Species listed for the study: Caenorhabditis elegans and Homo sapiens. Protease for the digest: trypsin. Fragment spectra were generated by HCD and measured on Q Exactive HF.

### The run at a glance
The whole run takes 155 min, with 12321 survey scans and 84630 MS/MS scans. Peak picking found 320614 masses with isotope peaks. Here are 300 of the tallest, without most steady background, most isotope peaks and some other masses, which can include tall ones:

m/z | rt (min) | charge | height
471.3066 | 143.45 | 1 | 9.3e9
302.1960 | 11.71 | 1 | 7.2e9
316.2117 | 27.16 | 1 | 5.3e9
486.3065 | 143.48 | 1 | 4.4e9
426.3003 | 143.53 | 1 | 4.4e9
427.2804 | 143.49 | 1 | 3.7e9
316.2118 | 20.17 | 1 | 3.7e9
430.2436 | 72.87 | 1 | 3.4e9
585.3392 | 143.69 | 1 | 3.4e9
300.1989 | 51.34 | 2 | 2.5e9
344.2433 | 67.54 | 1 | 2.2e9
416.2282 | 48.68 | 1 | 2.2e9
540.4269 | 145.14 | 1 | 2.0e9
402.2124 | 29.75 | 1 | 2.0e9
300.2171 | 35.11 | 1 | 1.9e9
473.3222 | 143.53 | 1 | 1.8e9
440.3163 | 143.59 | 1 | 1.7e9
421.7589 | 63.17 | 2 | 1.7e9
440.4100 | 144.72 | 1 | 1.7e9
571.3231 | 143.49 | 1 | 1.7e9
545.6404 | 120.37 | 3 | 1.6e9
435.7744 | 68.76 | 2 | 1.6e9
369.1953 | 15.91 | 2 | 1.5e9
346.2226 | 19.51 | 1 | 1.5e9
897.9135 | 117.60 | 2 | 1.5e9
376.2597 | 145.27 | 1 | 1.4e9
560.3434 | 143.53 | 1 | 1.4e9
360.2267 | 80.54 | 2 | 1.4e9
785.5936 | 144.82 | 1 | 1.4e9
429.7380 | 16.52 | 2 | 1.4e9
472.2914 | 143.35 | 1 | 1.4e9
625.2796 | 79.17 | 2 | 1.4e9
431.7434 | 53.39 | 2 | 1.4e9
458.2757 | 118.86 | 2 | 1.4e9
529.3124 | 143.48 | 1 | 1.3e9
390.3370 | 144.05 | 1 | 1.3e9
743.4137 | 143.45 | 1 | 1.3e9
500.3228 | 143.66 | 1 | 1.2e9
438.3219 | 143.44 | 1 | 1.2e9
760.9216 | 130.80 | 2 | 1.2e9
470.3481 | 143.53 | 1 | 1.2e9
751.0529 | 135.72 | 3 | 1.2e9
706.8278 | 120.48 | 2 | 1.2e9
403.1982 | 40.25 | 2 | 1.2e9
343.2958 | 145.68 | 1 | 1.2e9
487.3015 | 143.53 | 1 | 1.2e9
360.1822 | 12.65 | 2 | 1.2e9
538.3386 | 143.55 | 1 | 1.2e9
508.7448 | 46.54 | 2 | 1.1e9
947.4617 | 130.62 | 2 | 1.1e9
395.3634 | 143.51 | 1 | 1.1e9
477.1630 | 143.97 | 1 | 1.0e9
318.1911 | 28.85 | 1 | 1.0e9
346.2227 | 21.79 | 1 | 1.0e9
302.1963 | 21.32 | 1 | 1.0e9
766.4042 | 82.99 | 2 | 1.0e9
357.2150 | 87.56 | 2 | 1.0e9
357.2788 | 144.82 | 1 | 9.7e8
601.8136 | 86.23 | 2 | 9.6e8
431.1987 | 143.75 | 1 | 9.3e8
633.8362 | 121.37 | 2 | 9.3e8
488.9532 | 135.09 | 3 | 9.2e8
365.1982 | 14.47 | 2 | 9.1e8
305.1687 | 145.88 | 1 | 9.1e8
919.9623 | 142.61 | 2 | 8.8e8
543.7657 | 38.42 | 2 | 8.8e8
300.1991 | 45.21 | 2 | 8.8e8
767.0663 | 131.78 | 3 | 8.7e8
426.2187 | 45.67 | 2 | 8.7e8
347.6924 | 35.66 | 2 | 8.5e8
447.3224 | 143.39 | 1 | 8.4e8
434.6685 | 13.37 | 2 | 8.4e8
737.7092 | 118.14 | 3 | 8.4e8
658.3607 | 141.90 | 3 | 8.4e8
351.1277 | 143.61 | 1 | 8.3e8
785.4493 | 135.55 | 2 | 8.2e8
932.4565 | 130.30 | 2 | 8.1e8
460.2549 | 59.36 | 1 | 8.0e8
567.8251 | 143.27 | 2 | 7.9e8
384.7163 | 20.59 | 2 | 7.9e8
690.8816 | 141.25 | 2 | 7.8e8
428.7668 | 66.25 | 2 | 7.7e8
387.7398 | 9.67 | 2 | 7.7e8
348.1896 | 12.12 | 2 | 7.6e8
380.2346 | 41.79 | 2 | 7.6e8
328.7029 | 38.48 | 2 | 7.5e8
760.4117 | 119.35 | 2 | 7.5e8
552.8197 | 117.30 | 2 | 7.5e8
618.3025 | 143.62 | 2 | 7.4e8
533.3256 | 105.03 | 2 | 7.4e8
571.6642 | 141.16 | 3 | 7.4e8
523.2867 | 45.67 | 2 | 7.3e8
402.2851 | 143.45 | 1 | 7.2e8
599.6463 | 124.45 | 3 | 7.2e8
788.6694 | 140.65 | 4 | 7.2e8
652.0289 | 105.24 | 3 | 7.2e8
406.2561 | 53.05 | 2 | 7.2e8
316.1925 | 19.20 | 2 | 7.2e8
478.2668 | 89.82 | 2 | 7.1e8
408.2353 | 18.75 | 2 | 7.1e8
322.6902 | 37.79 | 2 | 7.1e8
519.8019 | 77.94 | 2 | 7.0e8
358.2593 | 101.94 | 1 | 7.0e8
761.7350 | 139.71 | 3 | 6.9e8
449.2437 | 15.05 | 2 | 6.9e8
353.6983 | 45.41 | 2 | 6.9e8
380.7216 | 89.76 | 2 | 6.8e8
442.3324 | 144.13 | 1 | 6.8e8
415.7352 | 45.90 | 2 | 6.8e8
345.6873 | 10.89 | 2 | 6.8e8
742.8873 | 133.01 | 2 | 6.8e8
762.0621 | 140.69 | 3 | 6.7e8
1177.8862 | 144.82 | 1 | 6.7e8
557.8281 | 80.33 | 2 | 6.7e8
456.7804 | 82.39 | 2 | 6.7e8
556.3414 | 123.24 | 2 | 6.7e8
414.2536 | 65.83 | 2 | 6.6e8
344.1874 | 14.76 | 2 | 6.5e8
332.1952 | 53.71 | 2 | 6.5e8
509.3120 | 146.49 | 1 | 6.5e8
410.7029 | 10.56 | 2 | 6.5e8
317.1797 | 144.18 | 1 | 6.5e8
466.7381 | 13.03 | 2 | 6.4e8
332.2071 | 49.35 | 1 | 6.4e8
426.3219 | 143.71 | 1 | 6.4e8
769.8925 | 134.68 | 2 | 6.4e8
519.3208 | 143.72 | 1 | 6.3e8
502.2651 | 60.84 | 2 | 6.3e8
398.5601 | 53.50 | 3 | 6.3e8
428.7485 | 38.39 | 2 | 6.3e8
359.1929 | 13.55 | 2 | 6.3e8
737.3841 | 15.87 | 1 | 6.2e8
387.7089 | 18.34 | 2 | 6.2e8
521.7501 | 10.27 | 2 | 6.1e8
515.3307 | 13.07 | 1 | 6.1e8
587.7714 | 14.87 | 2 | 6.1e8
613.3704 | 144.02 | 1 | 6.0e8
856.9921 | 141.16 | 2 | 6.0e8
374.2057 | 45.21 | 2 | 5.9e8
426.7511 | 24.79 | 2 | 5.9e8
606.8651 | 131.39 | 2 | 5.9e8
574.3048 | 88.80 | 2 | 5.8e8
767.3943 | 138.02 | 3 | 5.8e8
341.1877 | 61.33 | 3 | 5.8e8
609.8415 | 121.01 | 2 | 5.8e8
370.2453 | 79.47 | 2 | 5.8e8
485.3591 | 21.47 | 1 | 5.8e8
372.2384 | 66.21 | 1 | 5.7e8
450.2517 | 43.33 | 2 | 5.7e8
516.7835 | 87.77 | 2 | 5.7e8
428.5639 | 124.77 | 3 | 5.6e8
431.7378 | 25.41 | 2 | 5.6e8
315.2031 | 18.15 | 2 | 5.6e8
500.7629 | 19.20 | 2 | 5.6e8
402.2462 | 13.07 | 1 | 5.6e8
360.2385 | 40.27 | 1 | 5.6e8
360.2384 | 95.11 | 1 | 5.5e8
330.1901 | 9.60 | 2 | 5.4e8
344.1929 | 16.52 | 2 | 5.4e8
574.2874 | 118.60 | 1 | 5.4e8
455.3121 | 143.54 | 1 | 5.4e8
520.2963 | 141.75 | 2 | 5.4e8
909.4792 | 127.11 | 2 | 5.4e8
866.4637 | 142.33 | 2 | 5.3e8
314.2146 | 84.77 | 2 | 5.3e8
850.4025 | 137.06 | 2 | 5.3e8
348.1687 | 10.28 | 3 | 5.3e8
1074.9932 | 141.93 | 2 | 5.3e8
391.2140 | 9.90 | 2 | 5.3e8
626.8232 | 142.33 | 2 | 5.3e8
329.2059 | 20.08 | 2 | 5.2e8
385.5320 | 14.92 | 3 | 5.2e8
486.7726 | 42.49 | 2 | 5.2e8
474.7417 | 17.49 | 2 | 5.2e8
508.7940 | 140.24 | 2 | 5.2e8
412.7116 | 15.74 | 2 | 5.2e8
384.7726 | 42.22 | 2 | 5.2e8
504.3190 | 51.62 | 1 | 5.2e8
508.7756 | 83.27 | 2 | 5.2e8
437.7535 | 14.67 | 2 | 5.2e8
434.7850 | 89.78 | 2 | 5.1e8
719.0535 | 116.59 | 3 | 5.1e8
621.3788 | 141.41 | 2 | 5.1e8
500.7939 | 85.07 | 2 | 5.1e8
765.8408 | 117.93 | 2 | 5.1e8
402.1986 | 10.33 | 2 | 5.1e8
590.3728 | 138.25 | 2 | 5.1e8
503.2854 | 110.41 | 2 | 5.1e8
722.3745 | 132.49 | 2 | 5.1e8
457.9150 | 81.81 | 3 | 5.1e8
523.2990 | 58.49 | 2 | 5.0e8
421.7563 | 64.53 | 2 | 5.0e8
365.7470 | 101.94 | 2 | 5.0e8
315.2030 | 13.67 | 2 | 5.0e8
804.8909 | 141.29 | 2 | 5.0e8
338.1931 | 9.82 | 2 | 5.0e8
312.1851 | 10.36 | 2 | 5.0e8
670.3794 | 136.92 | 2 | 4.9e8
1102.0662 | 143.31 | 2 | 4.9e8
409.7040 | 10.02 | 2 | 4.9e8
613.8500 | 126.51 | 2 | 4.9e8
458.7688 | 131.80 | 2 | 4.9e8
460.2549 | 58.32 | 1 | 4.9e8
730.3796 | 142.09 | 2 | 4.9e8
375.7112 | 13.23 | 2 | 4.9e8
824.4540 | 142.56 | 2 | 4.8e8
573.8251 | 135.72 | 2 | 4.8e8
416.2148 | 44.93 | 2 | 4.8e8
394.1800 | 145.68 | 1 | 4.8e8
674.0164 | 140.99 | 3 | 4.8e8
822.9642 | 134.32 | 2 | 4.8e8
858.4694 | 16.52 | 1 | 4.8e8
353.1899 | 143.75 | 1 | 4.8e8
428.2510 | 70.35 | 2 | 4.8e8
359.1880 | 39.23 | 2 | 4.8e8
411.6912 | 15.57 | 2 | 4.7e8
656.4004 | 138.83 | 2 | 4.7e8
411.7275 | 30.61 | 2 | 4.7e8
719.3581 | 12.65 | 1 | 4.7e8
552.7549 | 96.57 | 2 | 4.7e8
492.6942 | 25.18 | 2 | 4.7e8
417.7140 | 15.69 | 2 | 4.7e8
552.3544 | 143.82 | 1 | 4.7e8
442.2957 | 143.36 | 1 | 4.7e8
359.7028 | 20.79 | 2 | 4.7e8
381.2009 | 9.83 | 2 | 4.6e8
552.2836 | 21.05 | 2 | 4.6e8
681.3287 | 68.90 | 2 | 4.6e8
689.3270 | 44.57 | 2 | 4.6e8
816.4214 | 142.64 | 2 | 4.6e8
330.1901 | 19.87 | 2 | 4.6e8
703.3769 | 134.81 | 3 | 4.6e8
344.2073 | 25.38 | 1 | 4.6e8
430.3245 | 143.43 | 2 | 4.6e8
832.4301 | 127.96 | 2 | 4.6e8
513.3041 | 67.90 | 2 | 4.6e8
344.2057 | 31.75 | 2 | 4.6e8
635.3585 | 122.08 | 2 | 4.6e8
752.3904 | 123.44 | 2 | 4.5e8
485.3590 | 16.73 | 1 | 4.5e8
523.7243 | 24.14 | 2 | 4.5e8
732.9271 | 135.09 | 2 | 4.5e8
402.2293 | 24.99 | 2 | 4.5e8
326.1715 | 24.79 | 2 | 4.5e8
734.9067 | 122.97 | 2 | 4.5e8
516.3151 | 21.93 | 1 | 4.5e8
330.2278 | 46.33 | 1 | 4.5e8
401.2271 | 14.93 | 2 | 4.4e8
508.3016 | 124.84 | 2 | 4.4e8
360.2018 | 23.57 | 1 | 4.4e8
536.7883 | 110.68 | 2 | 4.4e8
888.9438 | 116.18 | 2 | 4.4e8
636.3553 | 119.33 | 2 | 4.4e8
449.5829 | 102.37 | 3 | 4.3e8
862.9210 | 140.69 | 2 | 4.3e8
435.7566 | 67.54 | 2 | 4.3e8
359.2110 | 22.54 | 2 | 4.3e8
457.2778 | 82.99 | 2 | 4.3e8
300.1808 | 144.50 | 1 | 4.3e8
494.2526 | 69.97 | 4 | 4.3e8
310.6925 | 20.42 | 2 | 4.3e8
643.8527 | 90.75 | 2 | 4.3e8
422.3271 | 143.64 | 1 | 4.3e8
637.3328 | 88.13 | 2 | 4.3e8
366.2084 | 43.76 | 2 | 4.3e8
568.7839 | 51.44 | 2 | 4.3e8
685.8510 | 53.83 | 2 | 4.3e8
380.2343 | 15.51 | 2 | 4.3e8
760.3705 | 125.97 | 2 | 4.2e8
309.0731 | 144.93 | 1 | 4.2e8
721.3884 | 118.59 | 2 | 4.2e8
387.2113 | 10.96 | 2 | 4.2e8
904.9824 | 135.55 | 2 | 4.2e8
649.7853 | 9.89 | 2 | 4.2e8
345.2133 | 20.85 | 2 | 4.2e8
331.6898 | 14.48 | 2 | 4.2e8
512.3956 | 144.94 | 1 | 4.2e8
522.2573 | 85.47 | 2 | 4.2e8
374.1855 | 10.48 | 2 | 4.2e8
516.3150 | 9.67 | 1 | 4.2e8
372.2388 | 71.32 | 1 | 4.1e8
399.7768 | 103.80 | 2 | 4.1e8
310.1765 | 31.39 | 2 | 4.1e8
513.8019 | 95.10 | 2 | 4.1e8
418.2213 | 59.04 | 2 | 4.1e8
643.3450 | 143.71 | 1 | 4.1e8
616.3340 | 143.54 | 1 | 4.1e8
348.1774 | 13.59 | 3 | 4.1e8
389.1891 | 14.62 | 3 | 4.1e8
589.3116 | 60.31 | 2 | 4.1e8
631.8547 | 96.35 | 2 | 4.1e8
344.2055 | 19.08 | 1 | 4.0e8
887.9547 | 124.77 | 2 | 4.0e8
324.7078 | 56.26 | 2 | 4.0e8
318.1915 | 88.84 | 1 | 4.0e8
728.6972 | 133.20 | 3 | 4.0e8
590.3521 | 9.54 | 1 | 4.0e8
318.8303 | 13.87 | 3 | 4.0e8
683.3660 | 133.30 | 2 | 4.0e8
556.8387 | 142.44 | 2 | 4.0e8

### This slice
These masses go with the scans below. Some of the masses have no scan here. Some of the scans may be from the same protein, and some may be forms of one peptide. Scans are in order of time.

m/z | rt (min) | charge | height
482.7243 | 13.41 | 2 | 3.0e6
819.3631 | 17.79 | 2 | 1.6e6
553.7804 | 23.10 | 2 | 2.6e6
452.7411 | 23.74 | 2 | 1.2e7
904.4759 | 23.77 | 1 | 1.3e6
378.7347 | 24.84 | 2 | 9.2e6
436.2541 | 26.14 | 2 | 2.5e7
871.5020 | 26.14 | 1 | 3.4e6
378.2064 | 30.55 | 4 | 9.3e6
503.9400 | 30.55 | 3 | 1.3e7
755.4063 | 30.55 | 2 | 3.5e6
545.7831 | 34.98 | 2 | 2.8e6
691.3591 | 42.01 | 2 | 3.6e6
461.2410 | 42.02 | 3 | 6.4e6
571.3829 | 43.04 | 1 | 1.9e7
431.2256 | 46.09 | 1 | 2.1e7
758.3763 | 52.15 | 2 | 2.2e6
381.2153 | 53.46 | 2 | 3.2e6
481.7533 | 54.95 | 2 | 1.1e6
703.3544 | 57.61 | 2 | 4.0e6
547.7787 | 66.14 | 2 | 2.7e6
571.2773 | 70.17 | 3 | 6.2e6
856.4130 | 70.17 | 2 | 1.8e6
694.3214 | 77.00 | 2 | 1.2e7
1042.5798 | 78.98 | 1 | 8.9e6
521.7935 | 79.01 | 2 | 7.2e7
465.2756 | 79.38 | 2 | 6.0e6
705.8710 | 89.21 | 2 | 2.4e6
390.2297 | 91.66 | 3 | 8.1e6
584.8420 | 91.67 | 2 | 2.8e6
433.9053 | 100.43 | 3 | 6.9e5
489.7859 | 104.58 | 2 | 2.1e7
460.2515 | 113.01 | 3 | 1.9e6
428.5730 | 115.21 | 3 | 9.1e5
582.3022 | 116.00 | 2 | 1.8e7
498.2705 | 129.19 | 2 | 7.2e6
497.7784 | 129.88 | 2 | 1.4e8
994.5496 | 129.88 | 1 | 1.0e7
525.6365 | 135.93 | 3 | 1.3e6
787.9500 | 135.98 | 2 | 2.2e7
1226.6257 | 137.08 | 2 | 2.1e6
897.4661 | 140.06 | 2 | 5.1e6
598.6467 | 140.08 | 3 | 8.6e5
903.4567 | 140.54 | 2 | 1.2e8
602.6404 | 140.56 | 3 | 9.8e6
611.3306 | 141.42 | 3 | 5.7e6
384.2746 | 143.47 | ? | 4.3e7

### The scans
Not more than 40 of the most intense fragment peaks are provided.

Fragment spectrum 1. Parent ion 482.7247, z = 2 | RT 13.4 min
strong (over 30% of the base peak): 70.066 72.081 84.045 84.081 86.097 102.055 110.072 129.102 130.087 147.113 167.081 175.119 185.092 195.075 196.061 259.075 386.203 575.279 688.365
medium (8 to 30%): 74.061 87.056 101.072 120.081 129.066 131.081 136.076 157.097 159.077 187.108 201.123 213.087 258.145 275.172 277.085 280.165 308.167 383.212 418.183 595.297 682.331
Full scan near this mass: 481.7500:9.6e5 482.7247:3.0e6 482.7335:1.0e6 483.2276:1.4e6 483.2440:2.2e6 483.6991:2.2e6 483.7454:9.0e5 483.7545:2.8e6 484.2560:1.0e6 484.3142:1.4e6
Peptide matches:
  EM[+15.9949]LGDQQK (confident)
Identified fragments: 84.045 = imm. E-H2O, 84.081 = imm. K-NH3, 86.097 = imm. L/I, 101.072 = imm. Q, 102.055 = a1, 129.102 = y1-H2O, 130.087 = y1-NH3, 147.113 = y1, 213.087 = b2-CH4SO, 258.145 = y2-NH3, 259.075 = b2-H2O, 275.172 = y2, 277.085 = b2, 386.203 = y3-NH3, 575.279 = y5, 688.365 = y6

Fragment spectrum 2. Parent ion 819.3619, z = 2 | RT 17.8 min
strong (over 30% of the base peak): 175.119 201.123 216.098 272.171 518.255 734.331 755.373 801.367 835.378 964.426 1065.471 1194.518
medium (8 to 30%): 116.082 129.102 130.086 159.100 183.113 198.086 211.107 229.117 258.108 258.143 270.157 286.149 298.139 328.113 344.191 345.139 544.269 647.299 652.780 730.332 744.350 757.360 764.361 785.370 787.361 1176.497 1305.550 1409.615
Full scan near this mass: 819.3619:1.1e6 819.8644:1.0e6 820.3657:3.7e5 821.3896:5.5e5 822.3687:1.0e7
Peptide matches:
  EVSQETETSENQEK (confident)
Identified fragments: 129.102 = y1-H2O, 130.086 = y1-NH3, 198.086 = int SQ-H2O, 201.123 = a2, 211.107 = b2-H2O, 216.098 = int SQ, 229.117 = b2, 258.108 = int QE, 258.143 = y2-H2O, 298.139 = b3-H2O, 345.139 = int SQE, 518.255 = y4, 647.299 = y5, 652.780 = y11-H2O++, 734.331 = y6, 835.378 = y7, 964.426 = y8, 1065.471 = y9, 1176.497 = y10-H2O, 1194.518 = y10, 1305.550 = y11-NH3, 1409.615 = y12

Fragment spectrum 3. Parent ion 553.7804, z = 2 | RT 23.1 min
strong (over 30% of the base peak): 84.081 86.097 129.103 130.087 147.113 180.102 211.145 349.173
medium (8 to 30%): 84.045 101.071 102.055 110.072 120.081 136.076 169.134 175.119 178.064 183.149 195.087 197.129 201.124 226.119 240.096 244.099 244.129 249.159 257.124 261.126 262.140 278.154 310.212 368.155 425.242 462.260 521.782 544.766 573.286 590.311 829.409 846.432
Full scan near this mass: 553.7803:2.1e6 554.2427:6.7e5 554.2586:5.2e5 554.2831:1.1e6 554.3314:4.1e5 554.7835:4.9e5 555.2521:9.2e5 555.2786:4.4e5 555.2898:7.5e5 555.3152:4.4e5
Peptide matches:
  LM[+15.9949]QQQISDK (confident)
Identified fragments: 84.045 = imm. Q-NH3, 84.081 = imm. K-NH3, 86.097 = imm. L/I, 101.071 = imm. Q, 129.103 = y1-H2O, 130.087 = y1-NH3, 147.113 = y1, 197.129 = b2-CH4SO, 244.129 = y2-H2O, 261.126 = b2, 262.140 = y2, 349.173 = y3, 462.260 = y4, 521.782 = prec-CH4SO++, 573.286 = y5-NH3, 590.311 = y5, 829.409 = y7-NH3, 846.432 = y7

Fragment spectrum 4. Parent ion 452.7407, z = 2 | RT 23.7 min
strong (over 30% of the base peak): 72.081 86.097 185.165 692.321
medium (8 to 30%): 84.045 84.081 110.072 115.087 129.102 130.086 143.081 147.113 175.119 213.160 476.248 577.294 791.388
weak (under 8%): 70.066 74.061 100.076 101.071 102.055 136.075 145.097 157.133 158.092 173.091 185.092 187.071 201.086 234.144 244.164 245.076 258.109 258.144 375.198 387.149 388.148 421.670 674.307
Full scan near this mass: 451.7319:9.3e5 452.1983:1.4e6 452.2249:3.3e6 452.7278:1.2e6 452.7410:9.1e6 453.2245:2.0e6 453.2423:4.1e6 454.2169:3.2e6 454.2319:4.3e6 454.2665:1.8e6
Peptide matches:
  LVDTTAER (confident)
Identified fragments: 72.081 = imm. V, 74.061 = imm. T, 84.045 = imm. E-H2O, 86.097 = imm. L/I, 102.055 = imm. E, 145.097 = int TA-CO, 158.092 = y1-NH3, 173.091 = int TA, 175.119 = y1, 185.165 = a2, 201.086 = int AE, 213.160 = b2, 375.198 = y3, 476.248 = y4, 577.294 = y5, 674.307 = y6-H2O, 692.321 = y6, 791.388 = y7

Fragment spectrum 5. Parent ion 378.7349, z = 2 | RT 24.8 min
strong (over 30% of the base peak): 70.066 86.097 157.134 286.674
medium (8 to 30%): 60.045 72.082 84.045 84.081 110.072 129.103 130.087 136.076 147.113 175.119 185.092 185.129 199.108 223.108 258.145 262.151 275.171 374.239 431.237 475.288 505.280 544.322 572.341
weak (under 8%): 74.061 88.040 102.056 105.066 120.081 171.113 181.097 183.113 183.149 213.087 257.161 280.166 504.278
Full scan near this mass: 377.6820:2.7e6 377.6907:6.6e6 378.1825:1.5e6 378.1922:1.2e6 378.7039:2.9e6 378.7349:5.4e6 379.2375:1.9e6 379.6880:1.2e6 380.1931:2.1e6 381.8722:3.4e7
Peptide matches:
  LAPTVQK (probable)
Identified fragments: 70.066 = imm. P, 72.082 = imm. V, 74.061 = imm. T, 84.045 = imm. Q-NH3, 84.081 = imm. K-NH3, 86.097 = imm. L/I, 129.103 = y1-H2O, 130.087 = y1-NH3, 147.113 = y1, 157.134 = a2, 171.113 = int PT-CO, 181.097 = int PT-H2O, 185.129 = b2, 199.108 = int PT, 257.161 = y2-H2O, 258.145 = y2-NH3, 275.171 = y2, 286.674 = y5++, 374.239 = y3, 475.288 = y4, 572.341 = y5

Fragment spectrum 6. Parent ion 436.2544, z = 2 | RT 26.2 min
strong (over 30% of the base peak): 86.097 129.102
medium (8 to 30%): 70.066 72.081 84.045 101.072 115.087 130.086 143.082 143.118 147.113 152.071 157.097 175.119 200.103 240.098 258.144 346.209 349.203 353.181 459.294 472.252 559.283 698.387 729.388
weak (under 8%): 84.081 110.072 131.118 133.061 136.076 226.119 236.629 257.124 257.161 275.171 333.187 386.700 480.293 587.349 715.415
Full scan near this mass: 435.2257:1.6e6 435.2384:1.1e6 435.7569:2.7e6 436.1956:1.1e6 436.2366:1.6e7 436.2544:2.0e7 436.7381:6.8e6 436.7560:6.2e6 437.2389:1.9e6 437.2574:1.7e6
Peptide matches:
  GVQQLAQK (confident)
Identified fragments: 72.081 = imm. V, 84.045 = imm. Q-NH3, 84.081 = imm. K-NH3, 86.097 = imm. L/I, 101.072 = imm. Q, 129.102 = a2, 130.086 = y1-NH3, 147.113 = y1, 157.097 = b2, 200.103 = int AQ, 257.124 = int QQ, 257.161 = a3, 258.144 = y2-NH3, 275.171 = y2, 346.209 = y3, 459.294 = y4, 587.349 = y5, 698.387 = y6-NH3, 715.415 = y6

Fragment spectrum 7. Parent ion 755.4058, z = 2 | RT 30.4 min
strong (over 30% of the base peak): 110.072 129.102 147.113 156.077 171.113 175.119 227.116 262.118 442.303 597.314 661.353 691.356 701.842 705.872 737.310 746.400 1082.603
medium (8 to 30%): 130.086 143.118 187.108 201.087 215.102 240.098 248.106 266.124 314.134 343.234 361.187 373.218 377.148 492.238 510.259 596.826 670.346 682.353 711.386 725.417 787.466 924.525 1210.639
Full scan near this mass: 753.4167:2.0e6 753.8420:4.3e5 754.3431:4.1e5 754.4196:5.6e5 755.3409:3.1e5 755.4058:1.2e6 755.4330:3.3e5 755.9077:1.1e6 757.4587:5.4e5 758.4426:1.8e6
Peptide matches:
  VAEQGTHEELLRK (confident)
Identified fragments: 110.072 = imm. H, 129.102 = y1-H2O, 130.086 = y1-NH3, 143.118 = a2, 147.113 = y1, 171.113 = b2, 596.826 = y10-H2O++, 597.314 = y10-NH3++, 661.353 = y11-H2O++, 670.346 = y11++, 682.353 = b12++, 705.872 = y12++, 746.400 = prec-H2O++, 787.466 = y6, 924.525 = y7, 1082.603 = y9, 1210.639 = y10

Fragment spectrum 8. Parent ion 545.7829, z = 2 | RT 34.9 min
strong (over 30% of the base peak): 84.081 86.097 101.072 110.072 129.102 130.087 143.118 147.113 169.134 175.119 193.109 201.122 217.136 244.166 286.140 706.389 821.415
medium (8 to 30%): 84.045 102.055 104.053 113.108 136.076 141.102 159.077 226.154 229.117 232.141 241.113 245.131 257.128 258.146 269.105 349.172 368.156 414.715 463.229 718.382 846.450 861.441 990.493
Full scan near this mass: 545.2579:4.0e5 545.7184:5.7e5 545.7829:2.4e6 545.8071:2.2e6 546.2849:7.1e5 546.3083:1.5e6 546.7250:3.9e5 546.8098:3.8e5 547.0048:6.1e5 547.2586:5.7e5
Relative to scan 3, this peptide measures about 15.99 Da lighter. Shared peaks include scan 3's y1 and y3. Shifted by that mass: that scan's b2 to 245.131.
Peptide matches:
  LMQQQISDK (probable)
Identified fragments: 84.045 = imm. Q-NH3, 84.081 = imm. K-NH3, 86.097 = imm. L/I, 101.072 = imm. Q, 104.053 = imm. M, 129.102 = y1-H2O, 130.087 = y1-NH3, 147.113 = y1, 217.136 = a2, 245.131 = b2, 349.172 = y3, 414.715 = y7-H2O++, 718.382 = y6

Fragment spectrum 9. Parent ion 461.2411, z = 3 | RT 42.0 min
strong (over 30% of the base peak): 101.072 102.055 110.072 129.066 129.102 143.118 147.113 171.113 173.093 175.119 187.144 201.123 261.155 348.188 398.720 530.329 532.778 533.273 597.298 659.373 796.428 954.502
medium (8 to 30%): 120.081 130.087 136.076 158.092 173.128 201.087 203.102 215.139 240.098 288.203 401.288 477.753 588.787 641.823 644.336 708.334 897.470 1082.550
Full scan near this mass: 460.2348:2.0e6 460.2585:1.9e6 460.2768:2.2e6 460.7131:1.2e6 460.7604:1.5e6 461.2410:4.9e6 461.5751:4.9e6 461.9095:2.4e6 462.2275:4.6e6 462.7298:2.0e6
Against scan 7, this peptide measures about 128.10 Da lighter. The peaks in common include scan 7's b2. Shifted by that mass, divided by the ion's charge: that scan's y6 to 659.373 (y5 here), y7 to 796.428 (y6 here), y9 to 954.502 (y8 here), y10 to 1082.550 (y9 here), y12++ to 641.823 (y11++ here).
Peptide matches:
  VAEQGTHEELLR (confident)
Identified fragments: 101.072 = imm. Q, 102.055 = imm. E, 110.072 = imm. H, 143.118 = a2, 158.092 = y1-NH3, 171.113 = b2, 173.093 = int AE-CO, 175.119 = y1, 201.087 = int AE, 288.203 = y2, 398.720 = y6++, 401.288 = y3, 477.753 = y8++, 530.329 = y4, 532.778 = y9-H2O++, 533.273 = y9-NH3++, 597.298 = y10-H2O++, 641.823 = y11++, 659.373 = y5, 796.428 = y6, 954.502 = y8, 1082.550 = y9

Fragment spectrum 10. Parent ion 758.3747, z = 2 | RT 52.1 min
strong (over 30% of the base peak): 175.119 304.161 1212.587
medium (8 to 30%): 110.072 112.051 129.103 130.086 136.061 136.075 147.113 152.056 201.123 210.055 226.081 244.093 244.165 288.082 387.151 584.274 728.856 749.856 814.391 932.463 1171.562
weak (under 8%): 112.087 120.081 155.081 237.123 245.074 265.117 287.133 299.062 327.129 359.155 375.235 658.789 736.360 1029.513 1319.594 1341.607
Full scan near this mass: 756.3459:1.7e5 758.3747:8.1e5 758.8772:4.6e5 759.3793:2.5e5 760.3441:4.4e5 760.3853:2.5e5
Peptide matches: none found

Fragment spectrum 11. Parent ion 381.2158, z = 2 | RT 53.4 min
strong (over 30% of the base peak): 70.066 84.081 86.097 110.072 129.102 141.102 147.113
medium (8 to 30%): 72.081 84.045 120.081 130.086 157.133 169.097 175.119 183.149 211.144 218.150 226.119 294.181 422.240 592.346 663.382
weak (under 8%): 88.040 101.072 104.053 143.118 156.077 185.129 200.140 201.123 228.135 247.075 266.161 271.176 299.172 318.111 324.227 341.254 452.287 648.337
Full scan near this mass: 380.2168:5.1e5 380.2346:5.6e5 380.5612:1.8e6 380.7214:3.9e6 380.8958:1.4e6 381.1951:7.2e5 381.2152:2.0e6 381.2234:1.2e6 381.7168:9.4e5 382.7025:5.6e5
Peptide matches:
  LADMLAK (probable)
Identified fragments: 84.081 = imm. K-NH3, 86.097 = imm. L/I, 88.040 = imm. D, 104.053 = imm. M, 129.102 = y1-H2O, 130.086 = y1-NH3, 147.113 = y1, 157.133 = a2, 185.129 = b2, 200.140 = y2-H2O, 201.123 = y2-NH3, 218.150 = y2, 318.111 = int ADM, 648.337 = y6

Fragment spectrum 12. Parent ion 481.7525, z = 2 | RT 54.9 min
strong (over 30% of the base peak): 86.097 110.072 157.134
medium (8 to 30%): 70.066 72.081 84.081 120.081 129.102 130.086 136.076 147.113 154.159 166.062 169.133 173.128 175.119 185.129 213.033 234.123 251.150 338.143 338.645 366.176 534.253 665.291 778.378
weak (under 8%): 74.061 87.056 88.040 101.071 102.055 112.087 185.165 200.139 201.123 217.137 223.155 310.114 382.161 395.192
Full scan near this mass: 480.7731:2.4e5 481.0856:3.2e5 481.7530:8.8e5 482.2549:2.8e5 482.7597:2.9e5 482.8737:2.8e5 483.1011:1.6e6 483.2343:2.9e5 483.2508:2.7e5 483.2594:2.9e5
Peptide matches:
  AILMETER (likely)
Identified fragments: 74.061 = imm. T, 86.097 = imm. L/I, 102.055 = imm. E, 112.087 = imm. R-NH3, 157.134 = a2, 175.119 = y1, 185.129 = b2, 534.253 = y4, 665.291 = y5, 778.378 = y6

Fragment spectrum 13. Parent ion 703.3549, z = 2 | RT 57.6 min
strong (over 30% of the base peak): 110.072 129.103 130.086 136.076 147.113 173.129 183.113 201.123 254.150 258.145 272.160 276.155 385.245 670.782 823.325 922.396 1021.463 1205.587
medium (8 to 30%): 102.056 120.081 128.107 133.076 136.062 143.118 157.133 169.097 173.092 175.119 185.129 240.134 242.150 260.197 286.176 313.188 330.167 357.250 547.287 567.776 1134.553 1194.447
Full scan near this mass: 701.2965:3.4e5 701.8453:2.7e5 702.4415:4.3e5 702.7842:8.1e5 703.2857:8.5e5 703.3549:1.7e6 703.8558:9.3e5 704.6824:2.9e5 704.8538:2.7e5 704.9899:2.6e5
Peptide matches:
  VTALVVC[+57.0215]DR[+0.9840]DEK (likely)
Identified fragments: 102.056 = imm. E, 129.103 = y1-H2O, 130.086 = y1-NH3, 147.113 = y1, 157.133 = int AL-CO, 173.092 = int TA, 173.129 = a2, 183.113 = b2-H2O, 185.129 = int AL, 201.123 = b2, 254.150 = b3-H2O, 258.145 = y2-H2O, 272.160 = b3, 276.155 = y2, 286.176 = int TAL, 357.250 = a4, 385.245 = b4, 567.776 = y9++, 823.325 = y6, 922.396 = y7, 1021.463 = y8, 1134.553 = y9, 1205.587 = y10

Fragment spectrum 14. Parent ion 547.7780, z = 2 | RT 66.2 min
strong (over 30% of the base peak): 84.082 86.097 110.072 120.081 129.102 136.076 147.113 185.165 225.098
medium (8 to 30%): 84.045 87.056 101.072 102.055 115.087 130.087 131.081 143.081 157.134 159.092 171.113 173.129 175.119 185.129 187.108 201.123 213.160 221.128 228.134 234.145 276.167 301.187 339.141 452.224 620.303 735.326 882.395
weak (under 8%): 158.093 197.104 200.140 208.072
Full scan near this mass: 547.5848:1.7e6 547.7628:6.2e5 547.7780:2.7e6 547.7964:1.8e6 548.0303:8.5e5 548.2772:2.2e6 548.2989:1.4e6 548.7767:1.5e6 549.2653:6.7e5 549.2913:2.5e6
Peptide matches:
  LVFDTQDTR (confident)
Identified fragments: 84.045 = imm. Q-NH3, 86.097 = imm. L/I, 101.072 = imm. Q, 120.081 = imm. F, 158.093 = y1-NH3, 175.119 = y1, 185.165 = a2, 213.160 = b2, 276.167 = y2, 620.303 = y5, 735.326 = y6, 882.395 = y7

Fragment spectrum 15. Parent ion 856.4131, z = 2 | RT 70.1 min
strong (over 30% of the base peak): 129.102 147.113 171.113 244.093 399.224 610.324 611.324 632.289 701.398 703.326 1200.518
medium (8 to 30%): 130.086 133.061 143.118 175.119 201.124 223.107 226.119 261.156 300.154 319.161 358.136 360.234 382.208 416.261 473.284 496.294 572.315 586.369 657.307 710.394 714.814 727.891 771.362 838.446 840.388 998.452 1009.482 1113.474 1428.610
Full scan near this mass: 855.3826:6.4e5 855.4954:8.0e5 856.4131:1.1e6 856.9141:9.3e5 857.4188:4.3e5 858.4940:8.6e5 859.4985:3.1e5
Peptide matches:
  VALDLSDSAHAPSEGDK (confident)
Identified fragments: 129.102 = y1-H2O, 130.086 = y1-NH3, 143.118 = a2, 147.113 = y1, 171.113 = b2, 201.124 = int LS, 300.154 = int ALD, 319.161 = y3, 399.224 = b4, 632.289 = y6, 657.307 = y13++, 703.326 = y7, 714.814 = y14++, 771.362 = y15++, 840.388 = y8, 998.452 = y10, 1009.482 = b10, 1113.474 = y11, 1200.518 = y12, 1428.610 = y14

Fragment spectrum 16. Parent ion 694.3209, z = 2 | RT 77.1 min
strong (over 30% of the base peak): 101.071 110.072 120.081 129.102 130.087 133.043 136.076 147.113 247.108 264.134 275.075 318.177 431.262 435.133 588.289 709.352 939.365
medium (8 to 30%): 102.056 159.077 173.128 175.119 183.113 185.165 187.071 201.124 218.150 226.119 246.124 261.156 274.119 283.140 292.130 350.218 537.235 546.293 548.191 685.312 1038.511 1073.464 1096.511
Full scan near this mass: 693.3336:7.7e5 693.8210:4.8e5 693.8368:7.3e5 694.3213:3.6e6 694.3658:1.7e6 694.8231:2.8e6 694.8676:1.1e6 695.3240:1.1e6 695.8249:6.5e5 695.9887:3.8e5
Peptide matches:
  QYC[+57.0215]NIYDIGNK (confident)
Identified fragments: 101.071 = a1, 129.102 = y1-H2O, 130.087 = y1-NH3, 133.043 = imm. C(cam), 136.076 = imm. Y, 147.113 = y1, 261.156 = y2, 264.134 = a2, 274.119 = b2-H2O, 292.130 = b2, 318.177 = y3, 431.262 = y4, 435.133 = b3-NH3, 546.293 = y5, 548.191 = b4-H2O, 685.312 = prec-H2O++, 709.352 = y6, 939.365 = b7-H2O, 1096.511 = y9

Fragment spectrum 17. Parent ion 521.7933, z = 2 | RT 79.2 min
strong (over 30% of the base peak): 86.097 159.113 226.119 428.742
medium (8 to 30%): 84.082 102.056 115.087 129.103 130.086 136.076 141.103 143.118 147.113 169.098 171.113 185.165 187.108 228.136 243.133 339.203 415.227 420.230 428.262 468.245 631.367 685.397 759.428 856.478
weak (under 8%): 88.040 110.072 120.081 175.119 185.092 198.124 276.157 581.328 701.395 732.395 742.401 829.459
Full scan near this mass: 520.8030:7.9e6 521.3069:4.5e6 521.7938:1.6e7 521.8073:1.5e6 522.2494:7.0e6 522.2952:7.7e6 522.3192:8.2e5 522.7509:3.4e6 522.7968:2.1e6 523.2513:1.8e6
Peptide matches:
  SVPQLELEK (confident)
Identified fragments: 84.082 = imm. K-NH3, 86.097 = imm. L/I, 102.056 = imm. E, 129.103 = y1-H2O, 130.086 = y1-NH3, 147.113 = y1, 159.113 = a2, 169.098 = b2-H2O, 187.108 = b2, 198.124 = int PQ-CO, 226.119 = int PQ, 243.133 = int LE, 276.157 = y2, 339.203 = int PQL, 420.230 = y7-NH3++, 428.742 = y7++, 468.245 = int PQLE, 581.328 = int PQLEL, 631.367 = y5, 742.401 = y6-NH3, 759.428 = y6, 856.478 = y7

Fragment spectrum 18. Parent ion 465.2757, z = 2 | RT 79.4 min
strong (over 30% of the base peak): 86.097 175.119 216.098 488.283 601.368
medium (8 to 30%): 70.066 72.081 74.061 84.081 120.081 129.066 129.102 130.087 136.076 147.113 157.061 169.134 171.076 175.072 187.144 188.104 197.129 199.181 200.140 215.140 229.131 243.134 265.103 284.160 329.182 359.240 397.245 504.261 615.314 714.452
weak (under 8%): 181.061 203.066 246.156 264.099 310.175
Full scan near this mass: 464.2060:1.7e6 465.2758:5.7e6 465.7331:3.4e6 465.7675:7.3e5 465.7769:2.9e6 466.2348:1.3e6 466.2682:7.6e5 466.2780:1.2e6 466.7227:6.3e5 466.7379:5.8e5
Peptide matches:
  TNIIEIAR (confident)
Identified fragments: 74.061 = a1, 86.097 = imm. L/I, 175.119 = y1, 188.104 = a2, 215.140 = int IE-CO, 216.098 = b2, 229.131 = y2-NH3, 243.134 = int IE, 246.156 = y2, 329.182 = b3, 359.240 = y3, 488.283 = y4, 601.368 = y5, 714.452 = y6

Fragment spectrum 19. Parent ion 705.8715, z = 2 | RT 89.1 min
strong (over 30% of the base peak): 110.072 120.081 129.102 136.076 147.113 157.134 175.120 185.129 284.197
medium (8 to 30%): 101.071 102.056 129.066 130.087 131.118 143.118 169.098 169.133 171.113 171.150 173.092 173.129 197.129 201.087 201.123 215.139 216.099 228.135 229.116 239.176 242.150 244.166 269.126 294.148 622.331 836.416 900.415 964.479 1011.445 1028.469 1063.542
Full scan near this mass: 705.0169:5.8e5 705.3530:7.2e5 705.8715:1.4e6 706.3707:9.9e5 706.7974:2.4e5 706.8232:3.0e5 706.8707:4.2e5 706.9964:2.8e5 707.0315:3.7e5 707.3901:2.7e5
Peptide matches:
  LAVVQDYNTLM[+15.9949]K (confident)
Identified fragments: 101.071 = imm. Q, 129.102 = y1-H2O, 130.087 = y1-NH3, 136.076 = imm. Y, 143.118 = int AV-CO, 147.113 = y1, 157.134 = a2, 171.113 = int AV, 185.129 = b2, 197.129 = int TL-H2O, 215.139 = int TL, 216.099 = int NT, 228.135 = int VQ, 284.197 = b3, 294.148 = y2, 836.416 = y7-CH4SO, 900.415 = y7, 964.479 = y8-CH4SO, 1011.445 = y8-NH3, 1028.469 = y8, 1063.542 = y9-CH4SO

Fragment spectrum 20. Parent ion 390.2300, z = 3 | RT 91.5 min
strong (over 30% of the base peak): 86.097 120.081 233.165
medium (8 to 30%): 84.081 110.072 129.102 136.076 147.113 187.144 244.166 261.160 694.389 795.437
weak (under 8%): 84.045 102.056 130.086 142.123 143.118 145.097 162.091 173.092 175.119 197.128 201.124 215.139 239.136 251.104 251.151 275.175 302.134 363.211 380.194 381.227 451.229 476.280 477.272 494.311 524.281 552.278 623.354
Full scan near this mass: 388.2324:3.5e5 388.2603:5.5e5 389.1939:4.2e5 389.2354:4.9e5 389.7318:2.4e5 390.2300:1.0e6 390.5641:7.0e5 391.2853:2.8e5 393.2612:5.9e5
Peptide matches:
  LFLTAEIHPK (confident)
Identified fragments: 84.045 = imm. E-H2O, 84.081 = imm. K-NH3, 86.097 = imm. L/I, 102.056 = imm. E, 110.072 = imm. H, 120.081 = imm. F, 129.102 = y1-H2O, 130.086 = y1-NH3, 145.097 = int TA-CO, 147.113 = y1, 173.092 = int TA, 187.144 = int LT-CO, 197.128 = int LT-H2O, 215.139 = int LT, 233.165 = a2, 244.166 = y2, 251.151 = int IH, 261.160 = b2, 302.134 = int TAE, 363.211 = y3-H2O, 380.194 = int EIH, 381.227 = y3, 451.229 = int AEIH, 494.311 = y4, 623.354 = y5, 694.389 = y6, 795.437 = y7

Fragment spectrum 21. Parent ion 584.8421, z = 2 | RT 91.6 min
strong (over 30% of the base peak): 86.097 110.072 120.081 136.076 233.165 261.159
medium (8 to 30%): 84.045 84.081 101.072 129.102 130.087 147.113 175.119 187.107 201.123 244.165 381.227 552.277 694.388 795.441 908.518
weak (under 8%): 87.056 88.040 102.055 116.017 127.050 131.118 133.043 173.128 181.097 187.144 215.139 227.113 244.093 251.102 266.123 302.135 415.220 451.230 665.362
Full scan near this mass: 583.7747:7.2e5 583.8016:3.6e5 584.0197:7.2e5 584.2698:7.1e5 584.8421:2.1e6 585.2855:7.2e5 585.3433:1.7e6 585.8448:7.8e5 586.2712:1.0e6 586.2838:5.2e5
The same neutral mass as scan 20, in a different charge state and at about the same time. The peaks in common include scan 20's b2, y1, y2, y3, y6 and y7.
Peptide matches:
  LFLTAEIHPK (confident)
Identified fragments: 84.045 = imm. E-H2O, 84.081 = imm. K-NH3, 86.097 = imm. L/I, 102.055 = imm. E, 110.072 = imm. H, 120.081 = imm. F, 129.102 = y1-H2O, 130.087 = y1-NH3, 147.113 = y1, 187.144 = int LT-CO, 215.139 = int LT, 233.165 = a2, 244.165 = y2, 261.159 = b2, 302.135 = int TAE, 381.227 = y3, 415.220 = int LTAE, 451.230 = int AEIH, 694.388 = y6, 795.441 = y7, 908.518 = y8

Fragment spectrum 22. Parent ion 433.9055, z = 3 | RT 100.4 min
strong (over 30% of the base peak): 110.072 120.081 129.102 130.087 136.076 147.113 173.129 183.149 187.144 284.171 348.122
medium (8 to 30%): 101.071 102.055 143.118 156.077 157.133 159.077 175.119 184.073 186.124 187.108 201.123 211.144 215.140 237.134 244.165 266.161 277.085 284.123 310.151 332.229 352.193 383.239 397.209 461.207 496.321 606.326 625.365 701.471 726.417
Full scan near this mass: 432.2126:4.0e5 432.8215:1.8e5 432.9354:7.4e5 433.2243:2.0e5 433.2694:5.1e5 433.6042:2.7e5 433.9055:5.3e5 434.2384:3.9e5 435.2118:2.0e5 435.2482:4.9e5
Peptide matches:
  M[+15.9949]EALITELVHK (confident)
Identified fragments: 102.055 = imm. E, 110.072 = imm. H, 129.102 = y1-H2O, 130.087 = y1-NH3, 147.113 = y1, 266.161 = y2-H2O, 277.085 = b2, 284.123 = b3-CH4SO, 284.171 = y2, 348.122 = b3, 383.239 = y3, 397.209 = b4-CH4SO, 461.207 = b4, 496.321 = y4, 625.365 = y5, 726.417 = y6

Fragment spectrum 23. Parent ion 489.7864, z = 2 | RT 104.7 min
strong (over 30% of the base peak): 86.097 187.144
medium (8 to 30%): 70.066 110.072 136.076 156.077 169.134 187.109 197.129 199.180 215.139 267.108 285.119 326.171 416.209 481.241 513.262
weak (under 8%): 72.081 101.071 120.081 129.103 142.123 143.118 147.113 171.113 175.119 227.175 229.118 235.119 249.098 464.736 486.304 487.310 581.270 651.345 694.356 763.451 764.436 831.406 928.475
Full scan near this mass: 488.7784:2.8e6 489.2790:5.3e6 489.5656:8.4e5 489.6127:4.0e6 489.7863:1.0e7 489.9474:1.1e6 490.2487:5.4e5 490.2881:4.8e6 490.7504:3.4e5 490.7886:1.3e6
Peptide matches:
  TIIGLPVEH (confident)
Identified fragments: 70.066 = imm. P, 72.081 = imm. V, 86.097 = imm. L/I, 110.072 = imm. H, 143.118 = int IG-CO, 156.077 = y1, 171.113 = int IG, 187.144 = a2, 197.129 = b2-H2O, 199.180 = int II-CO, 215.139 = b2, 227.175 = int II, 229.118 = int VE, 267.108 = y2-H2O, 285.119 = y2, 326.171 = int PVE, 481.241 = y4, 651.345 = y6, 764.436 = y7

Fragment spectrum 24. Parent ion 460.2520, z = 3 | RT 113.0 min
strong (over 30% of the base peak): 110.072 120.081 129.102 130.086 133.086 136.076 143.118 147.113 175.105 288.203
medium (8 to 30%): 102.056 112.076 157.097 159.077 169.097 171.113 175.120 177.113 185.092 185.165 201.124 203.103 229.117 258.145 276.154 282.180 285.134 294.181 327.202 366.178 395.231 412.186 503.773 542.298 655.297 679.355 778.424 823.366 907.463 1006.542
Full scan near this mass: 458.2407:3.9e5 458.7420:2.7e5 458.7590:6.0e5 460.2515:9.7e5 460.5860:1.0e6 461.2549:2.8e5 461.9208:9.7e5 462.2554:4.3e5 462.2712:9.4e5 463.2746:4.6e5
Peptide matches:
  TTGIVEVHFTFK (confident)
Identified fragments: 102.056 = imm. E, 110.072 = imm. H, 120.081 = imm. F, 129.102 = y1-H2O, 130.086 = y1-NH3, 143.118 = int GI-CO, 147.113 = y1, 159.077 = int TG, 171.113 = int GI, 175.105 = a2, 185.092 = b2-H2O, 201.124 = int VE-CO, 203.103 = b2, 229.117 = int VE, 285.134 = int HF, 294.181 = y2, 366.178 = int EVH, 395.231 = y3, 503.773 = y8++, 542.298 = y4, 679.355 = y5, 778.424 = y6, 907.463 = y7, 1006.542 = y8

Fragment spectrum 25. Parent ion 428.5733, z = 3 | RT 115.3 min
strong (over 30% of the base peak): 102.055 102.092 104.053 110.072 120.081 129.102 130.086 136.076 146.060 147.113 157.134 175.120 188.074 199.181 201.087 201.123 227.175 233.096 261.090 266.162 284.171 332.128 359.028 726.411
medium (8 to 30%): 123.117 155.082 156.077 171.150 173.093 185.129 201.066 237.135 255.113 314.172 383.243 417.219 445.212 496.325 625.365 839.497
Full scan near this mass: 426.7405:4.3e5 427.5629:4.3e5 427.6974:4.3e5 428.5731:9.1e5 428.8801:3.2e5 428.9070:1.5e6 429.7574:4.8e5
Compared with scan 22, the neutral mass is about 16.00 Da lighter. Shared peaks include scan 22's y1, y2, y3, y4, y5 and y6. Moved by the same mass: scan 22's b2 to 261.090, b3 to 332.128, b4 to 445.212.
Peptide matches:
  MEALITELVHK (confident)
Identified fragments: 102.055 = imm. E, 104.053 = imm. M, 110.072 = imm. H, 129.102 = y1-H2O, 130.086 = y1-NH3, 147.113 = y1, 233.096 = a2, 261.090 = b2, 266.162 = y2-H2O, 284.171 = y2, 314.172 = int EAL, 332.128 = b3, 383.243 = y3, 417.219 = a4, 445.212 = b4, 496.325 = y4, 625.365 = y5, 726.411 = y6, 839.497 = y7

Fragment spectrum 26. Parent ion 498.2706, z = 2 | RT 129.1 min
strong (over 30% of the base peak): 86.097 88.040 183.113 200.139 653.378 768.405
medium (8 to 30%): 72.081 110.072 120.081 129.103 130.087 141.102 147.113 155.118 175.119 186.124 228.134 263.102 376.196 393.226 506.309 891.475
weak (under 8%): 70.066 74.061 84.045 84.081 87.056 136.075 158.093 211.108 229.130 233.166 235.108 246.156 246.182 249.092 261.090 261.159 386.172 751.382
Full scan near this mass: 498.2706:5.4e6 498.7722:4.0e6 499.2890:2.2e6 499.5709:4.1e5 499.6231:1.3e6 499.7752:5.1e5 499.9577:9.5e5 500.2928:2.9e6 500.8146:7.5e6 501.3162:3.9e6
Peptide matches:
  NLN[+0.9840]FLFAR (confident)
Identified fragments: 86.097 = imm. L/I, 87.056 = a1, 120.081 = imm. F, 158.093 = y1-NH3, 175.119 = y1, 200.139 = a2, 211.108 = b2-NH3, 228.134 = b2, 229.130 = y2-NH3, 233.166 = int FL-CO, 235.108 = int N[+0.9840]F-CO, 246.156 = y2, 261.159 = int FL, 263.102 = int N[+0.9840]F, 376.196 = y3-NH3, 393.226 = y3, 506.309 = y4, 653.378 = y5, 751.382 = y6-NH3, 768.405 = y6

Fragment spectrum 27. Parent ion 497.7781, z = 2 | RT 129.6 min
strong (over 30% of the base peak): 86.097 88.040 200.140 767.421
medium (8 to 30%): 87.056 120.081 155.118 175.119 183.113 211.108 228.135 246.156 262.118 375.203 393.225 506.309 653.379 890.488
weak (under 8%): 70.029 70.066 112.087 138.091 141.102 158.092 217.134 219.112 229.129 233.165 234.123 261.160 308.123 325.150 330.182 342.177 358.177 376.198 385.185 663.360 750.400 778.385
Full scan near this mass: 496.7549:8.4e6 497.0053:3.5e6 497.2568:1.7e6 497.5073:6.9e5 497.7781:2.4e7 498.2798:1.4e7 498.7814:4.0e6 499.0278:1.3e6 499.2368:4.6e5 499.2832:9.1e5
Relative to scan 26, this peptide measures about 0.99 Da lighter. Shared peaks include that scan's b2, y1, y2, y3, y4 and y5. Shifted by that mass: that scan's y6 to 767.421.
Peptide matches:
  NLNFLFAR (confident)
Identified fragments: 86.097 = imm. L/I, 87.056 = a1, 112.087 = imm. R-NH3, 120.081 = imm. F, 158.092 = y1-NH3, 175.119 = y1, 200.140 = a2, 211.108 = b2-NH3, 219.112 = int FA, 228.135 = b2, 229.129 = y2-NH3, 233.165 = int FL-CO, 234.123 = int NF-CO, 246.156 = y2, 261.160 = int FL, 262.118 = int NF, 325.150 = b3-NH3, 342.177 = b3, 375.203 = int LNF, 376.198 = y3-NH3, 393.225 = y3, 506.309 = y4, 653.379 = y5, 750.400 = y6-NH3, 767.421 = y6

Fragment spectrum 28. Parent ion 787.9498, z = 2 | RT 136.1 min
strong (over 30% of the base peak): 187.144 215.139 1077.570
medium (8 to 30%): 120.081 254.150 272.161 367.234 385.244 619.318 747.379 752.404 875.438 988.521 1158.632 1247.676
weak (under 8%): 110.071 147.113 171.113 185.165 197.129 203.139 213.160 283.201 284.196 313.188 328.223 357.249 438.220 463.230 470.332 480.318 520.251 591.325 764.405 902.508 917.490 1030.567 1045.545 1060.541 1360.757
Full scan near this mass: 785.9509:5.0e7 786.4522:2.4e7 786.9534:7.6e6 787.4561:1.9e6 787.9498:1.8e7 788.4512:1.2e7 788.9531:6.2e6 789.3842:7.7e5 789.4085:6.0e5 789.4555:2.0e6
Relative to scan 23, the neutral mass is about 596.33 Da heavier. Shared peaks include that scan's b2. Shifted by that mass: that scan's y1 to 752.404 (y7 here), y4 to 1077.570 (y10 here), y6 to 1247.676 (y12 here), y7 to 1360.757 (y13 here).
Peptide matches:
  TIIGLPVEHGVQQLA (probable)
Identified fragments: 110.071 = imm. H, 171.113 = int IG, 187.144 = a2, 197.129 = b2-H2O, 203.139 = y2, 215.139 = b2, 284.196 = int IIG, 313.188 = y3-H2O, 328.223 = b3, 357.249 = a4, 367.234 = b4-H2O, 385.244 = b4, 463.230 = int PVEH, 480.318 = b5-H2O, 520.251 = int PVEHG, 619.318 = int PVEHGV, 752.404 = y7, 1060.541 = y10-NH3, 1077.570 = y10, 1247.676 = y12, 1360.757 = y13

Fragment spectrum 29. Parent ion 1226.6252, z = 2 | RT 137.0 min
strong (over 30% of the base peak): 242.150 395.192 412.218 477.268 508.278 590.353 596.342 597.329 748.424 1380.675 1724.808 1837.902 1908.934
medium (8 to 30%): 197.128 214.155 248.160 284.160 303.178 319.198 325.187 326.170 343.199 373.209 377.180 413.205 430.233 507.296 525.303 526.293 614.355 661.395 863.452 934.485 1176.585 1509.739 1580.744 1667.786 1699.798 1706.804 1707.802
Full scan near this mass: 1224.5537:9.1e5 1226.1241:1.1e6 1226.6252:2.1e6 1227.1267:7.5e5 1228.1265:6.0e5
Peptide matches:
  QLTSIAIGSAEGFNQADSALGTATK picked at isotope +1 (confident)
Identified fragments: 214.155 = a2, 242.150 = b2, 248.160 = y2, 319.198 = y3, 325.187 = b3-H2O, 326.170 = b3-NH3, 343.199 = b3, 373.209 = int TSIA, 412.218 = b4-H2O, 413.205 = b4-NH3, 430.233 = b4, 477.268 = y5, 525.303 = b5-H2O, 526.293 = b5-NH3, 590.353 = y6, 596.342 = b6-H2O, 597.329 = b6-NH3, 614.355 = b6, 661.395 = y7, 748.424 = y8, 863.452 = y9, 934.485 = y10, 1176.585 = y12, 1380.675 = y14, 1509.739 = y15, 1580.744 = y16, 1667.786 = y17, 1706.804 = y18-H2O, 1707.802 = y18-NH3, 1724.808 = y18, 1837.902 = y19, 1908.934 = y20

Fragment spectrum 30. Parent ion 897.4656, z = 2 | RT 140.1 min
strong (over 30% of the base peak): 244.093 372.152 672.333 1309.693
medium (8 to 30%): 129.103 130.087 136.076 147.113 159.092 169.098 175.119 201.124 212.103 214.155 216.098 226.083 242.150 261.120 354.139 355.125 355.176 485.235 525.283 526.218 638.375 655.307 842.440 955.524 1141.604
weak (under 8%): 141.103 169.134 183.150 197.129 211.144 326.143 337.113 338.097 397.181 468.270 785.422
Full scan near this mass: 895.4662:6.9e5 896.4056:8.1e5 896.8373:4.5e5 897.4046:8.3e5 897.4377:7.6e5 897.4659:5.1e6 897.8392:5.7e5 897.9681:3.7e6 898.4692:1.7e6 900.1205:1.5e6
Peptide matches:
  NEQLPAWLGLPNNAEK (confident)
Identified fragments: 129.103 = y1-H2O, 130.087 = y1-NH3, 141.103 = int PA-CO, 147.113 = y1, 159.092 = imm. W, 169.098 = int PA, 183.150 = int LP-CO, 211.144 = int LP, 212.103 = int PN, 214.155 = int QL-CO, 216.098 = a2, 226.083 = b2-H2O, 242.150 = int QL, 244.093 = b2, 354.139 = b3-H2O, 355.125 = b3-NH3, 355.176 = int PAW, 372.152 = b3, 397.181 = int PNNA, 485.235 = b4, 525.283 = int PAWLG, 655.307 = y6-NH3, 672.333 = y6, 785.422 = y7, 842.440 = y8, 955.524 = y9, 1141.604 = y10, 1309.693 = y12

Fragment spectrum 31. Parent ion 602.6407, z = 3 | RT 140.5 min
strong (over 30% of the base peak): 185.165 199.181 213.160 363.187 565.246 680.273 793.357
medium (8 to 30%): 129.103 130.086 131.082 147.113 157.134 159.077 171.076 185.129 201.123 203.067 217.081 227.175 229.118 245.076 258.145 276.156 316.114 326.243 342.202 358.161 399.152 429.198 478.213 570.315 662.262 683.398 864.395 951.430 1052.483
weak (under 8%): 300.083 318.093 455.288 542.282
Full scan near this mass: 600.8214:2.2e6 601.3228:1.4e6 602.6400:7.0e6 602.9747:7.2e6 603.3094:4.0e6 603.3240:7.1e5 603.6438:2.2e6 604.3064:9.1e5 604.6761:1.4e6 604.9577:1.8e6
Peptide matches:
  VLLLDEATSALDSDSEK (confident)
Identified fragments: 129.103 = y1-H2O, 130.086 = y1-NH3, 131.082 = int SA-CO, 147.113 = y1, 157.134 = int AL-CO, 159.077 = int SA, 185.129 = int AL, 185.165 = a2, 199.181 = int LL-CO, 201.123 = int LD-CO, 203.067 = int DS, 213.160 = b2, 217.081 = int SE, 227.175 = int LL, 229.118 = int LD, 245.076 = int DE, 258.145 = y2-H2O, 276.156 = y2, 300.083 = int DSD-H2O, 316.114 = int DEA, 318.093 = int DSD, 326.243 = b3, 342.202 = int LLD, 358.161 = int LDE, 363.187 = y3, 429.198 = int LDEA, 455.288 = int LLLD, 478.213 = y4, 565.246 = y5, 662.262 = y6-H2O, 680.273 = y6, 683.398 = b6, 793.357 = y7, 864.395 = y8, 951.430 = y9, 1052.483 = y10

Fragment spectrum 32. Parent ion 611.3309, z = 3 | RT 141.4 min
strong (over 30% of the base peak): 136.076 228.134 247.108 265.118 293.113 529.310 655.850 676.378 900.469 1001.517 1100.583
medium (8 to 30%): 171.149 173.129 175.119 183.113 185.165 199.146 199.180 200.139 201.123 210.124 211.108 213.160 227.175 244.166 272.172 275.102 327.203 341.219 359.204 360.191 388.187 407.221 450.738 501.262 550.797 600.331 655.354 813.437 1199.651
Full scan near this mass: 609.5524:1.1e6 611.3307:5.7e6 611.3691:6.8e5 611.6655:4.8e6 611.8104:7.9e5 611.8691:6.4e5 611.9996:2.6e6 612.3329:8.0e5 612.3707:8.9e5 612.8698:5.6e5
Peptide matches:
  EYIVQVVTSHFGLSPR (confident)
Identified fragments: 136.076 = imm. Y, 171.149 = int VV-CO, 173.129 = int VT-CO, 175.119 = y1, 183.113 = int VT-H2O, 185.165 = int IV-CO, 199.146 = int VV, 201.123 = int VT, 213.160 = int IV, 228.134 = y4-NH3++, 265.118 = a2, 272.172 = y2, 275.102 = b2-H2O, 293.113 = b2, 327.203 = int VQV, 341.219 = int IVQ, 359.204 = y3, 388.187 = b3-H2O, 407.221 = y7++, 450.738 = y8++, 501.262 = y9++, 529.310 = y5, 550.797 = y10++, 600.331 = y11++, 655.354 = y12-H2O++, 655.850 = y12-NH3++, 676.378 = y6, 813.437 = y7, 900.469 = y8, 1001.517 = y9, 1100.583 = y10, 1199.651 = y11

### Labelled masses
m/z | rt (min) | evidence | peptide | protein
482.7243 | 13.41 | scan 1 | EM[+15.9949]LGDQQK | dhc-1
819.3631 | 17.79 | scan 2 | EVSQETETSENQEK | let-858
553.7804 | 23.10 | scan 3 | LM[+15.9949]QQQISDK | let-858
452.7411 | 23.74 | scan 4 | LVDTTAER | dhc-1
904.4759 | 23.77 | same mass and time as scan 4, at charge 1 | LVDTTAER | dhc-1
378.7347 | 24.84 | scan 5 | LAPTVQK | dhc-1
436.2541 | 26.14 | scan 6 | GVQQLAQK | ule-3
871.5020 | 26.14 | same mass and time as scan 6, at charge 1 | GVQQLAQK | ule-3
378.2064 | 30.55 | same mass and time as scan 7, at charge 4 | VAEQGTHEELLRK | pgp-6
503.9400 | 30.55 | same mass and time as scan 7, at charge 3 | VAEQGTHEELLRK | pgp-6
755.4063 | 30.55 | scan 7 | VAEQGTHEELLRK | pgp-6
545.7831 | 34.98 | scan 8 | LMQQQISDK | let-858
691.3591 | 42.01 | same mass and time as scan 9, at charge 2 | VAEQGTHEELLR | pgp-6
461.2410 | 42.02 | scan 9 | VAEQGTHEELLR | pgp-6
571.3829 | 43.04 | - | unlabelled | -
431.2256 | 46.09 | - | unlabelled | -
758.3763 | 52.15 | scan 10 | unlabelled | -
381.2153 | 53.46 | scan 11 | LADMLAK | dhc-1 (or a close relative)
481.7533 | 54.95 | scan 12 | AILMETER (uncertain) | let-858, if the peptide is right
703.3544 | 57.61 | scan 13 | VTALVVC[+57.0215]DR[+0.9840]DEK (uncertain) | ule-3, if the peptide is right
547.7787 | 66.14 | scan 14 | LVFDTQDTR | dhc-1
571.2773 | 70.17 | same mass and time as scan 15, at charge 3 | VALDLSDSAHAPSEGDK | dhc-1
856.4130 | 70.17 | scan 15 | VALDLSDSAHAPSEGDK | dhc-1
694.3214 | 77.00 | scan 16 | QYC[+57.0215]NIYDIGNK | asp-6
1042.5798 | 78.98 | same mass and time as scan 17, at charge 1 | SVPQLELEK | pgp-6
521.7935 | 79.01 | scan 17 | SVPQLELEK | pgp-6
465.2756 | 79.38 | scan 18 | TNIIEIAR | DUF38 domain-containing protein (A7LPJ5)
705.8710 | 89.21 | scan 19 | LAVVQDYNTLM[+15.9949]K | dhc-1
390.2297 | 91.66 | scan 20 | LFLTAEIHPK | dhc-1
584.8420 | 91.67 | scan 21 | LFLTAEIHPK | dhc-1
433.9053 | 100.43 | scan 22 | M[+15.9949]EALITELVHK | dhc-1
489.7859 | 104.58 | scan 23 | TIIGLPVEH | ule-3
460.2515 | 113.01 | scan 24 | TTGIVEVHFTFK | goa-1
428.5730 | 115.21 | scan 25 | MEALITELVHK | dhc-1
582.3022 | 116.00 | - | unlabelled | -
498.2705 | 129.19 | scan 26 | NLN[+0.9840]FLFAR | ule-3
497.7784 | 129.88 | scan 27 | NLNFLFAR | ule-3
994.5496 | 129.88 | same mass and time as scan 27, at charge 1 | NLNFLFAR | ule-3
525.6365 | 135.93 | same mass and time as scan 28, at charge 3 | TIIGLPVEHGVQQLA | ule-3
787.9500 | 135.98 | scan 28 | TIIGLPVEHGVQQLA | ule-3
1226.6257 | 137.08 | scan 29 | QLTSIAIGSAEGFNQADSALGTATK picked at isotope +1 | dhc-1
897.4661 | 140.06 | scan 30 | NEQLPAWLGLPNNAEK | dhc-1
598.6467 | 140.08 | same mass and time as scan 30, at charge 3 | NEQLPAWLGLPNNAEK | dhc-1
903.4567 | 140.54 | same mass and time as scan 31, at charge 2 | VLLLDEATSALDSDSEK | pgp-6
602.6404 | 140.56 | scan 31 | VLLLDEATSALDSDSEK | pgp-6
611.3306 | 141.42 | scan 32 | EYIVQVVTSHFGLSPR | dhc-1
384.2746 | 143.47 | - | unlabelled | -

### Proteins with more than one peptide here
- Scans 1, 4, 5, 11, 14, 15, 19, 20, 21, 22, 25, 29, 30 and 32: 12 peptides of Dynein heavy chain, cytoplasmic (dhc-1, Q19020). These scans cover residues 25-40, 174-180, 322-333, 1058-1066, 1269-1285, 1571-1577, 1767-1777, 2791-2798, 3185-3192, 4013-4037, 4072-4081 and 4262-4277 of its 4568 residues. 1 of the peptides could also come from a close relative.
- Scans 2, 3 and 8: 2 peptides of Pre-mRNA-splicing factor CWC22 homolog (let-858, Q17336). These scans cover residues 52-65 and 172-180 of its 897 residues. Scan 12 may belong here too.
- Scans 6, 23, 26, 27 and 28: 4 peptides of Uterine Lumin Expressed/locailized (ule-3, Q18947). These scans cover residues 105-112 and 175-191 of its 317 residues. Scan 13 may belong here too.
- Scans 7, 9, 17 and 31: 4 peptides of p-GlycoProtein related (pgp-6, Q22656). These scans cover residues 1119-1127, 1176-1192 and 1231-1243 of its 1263 residues.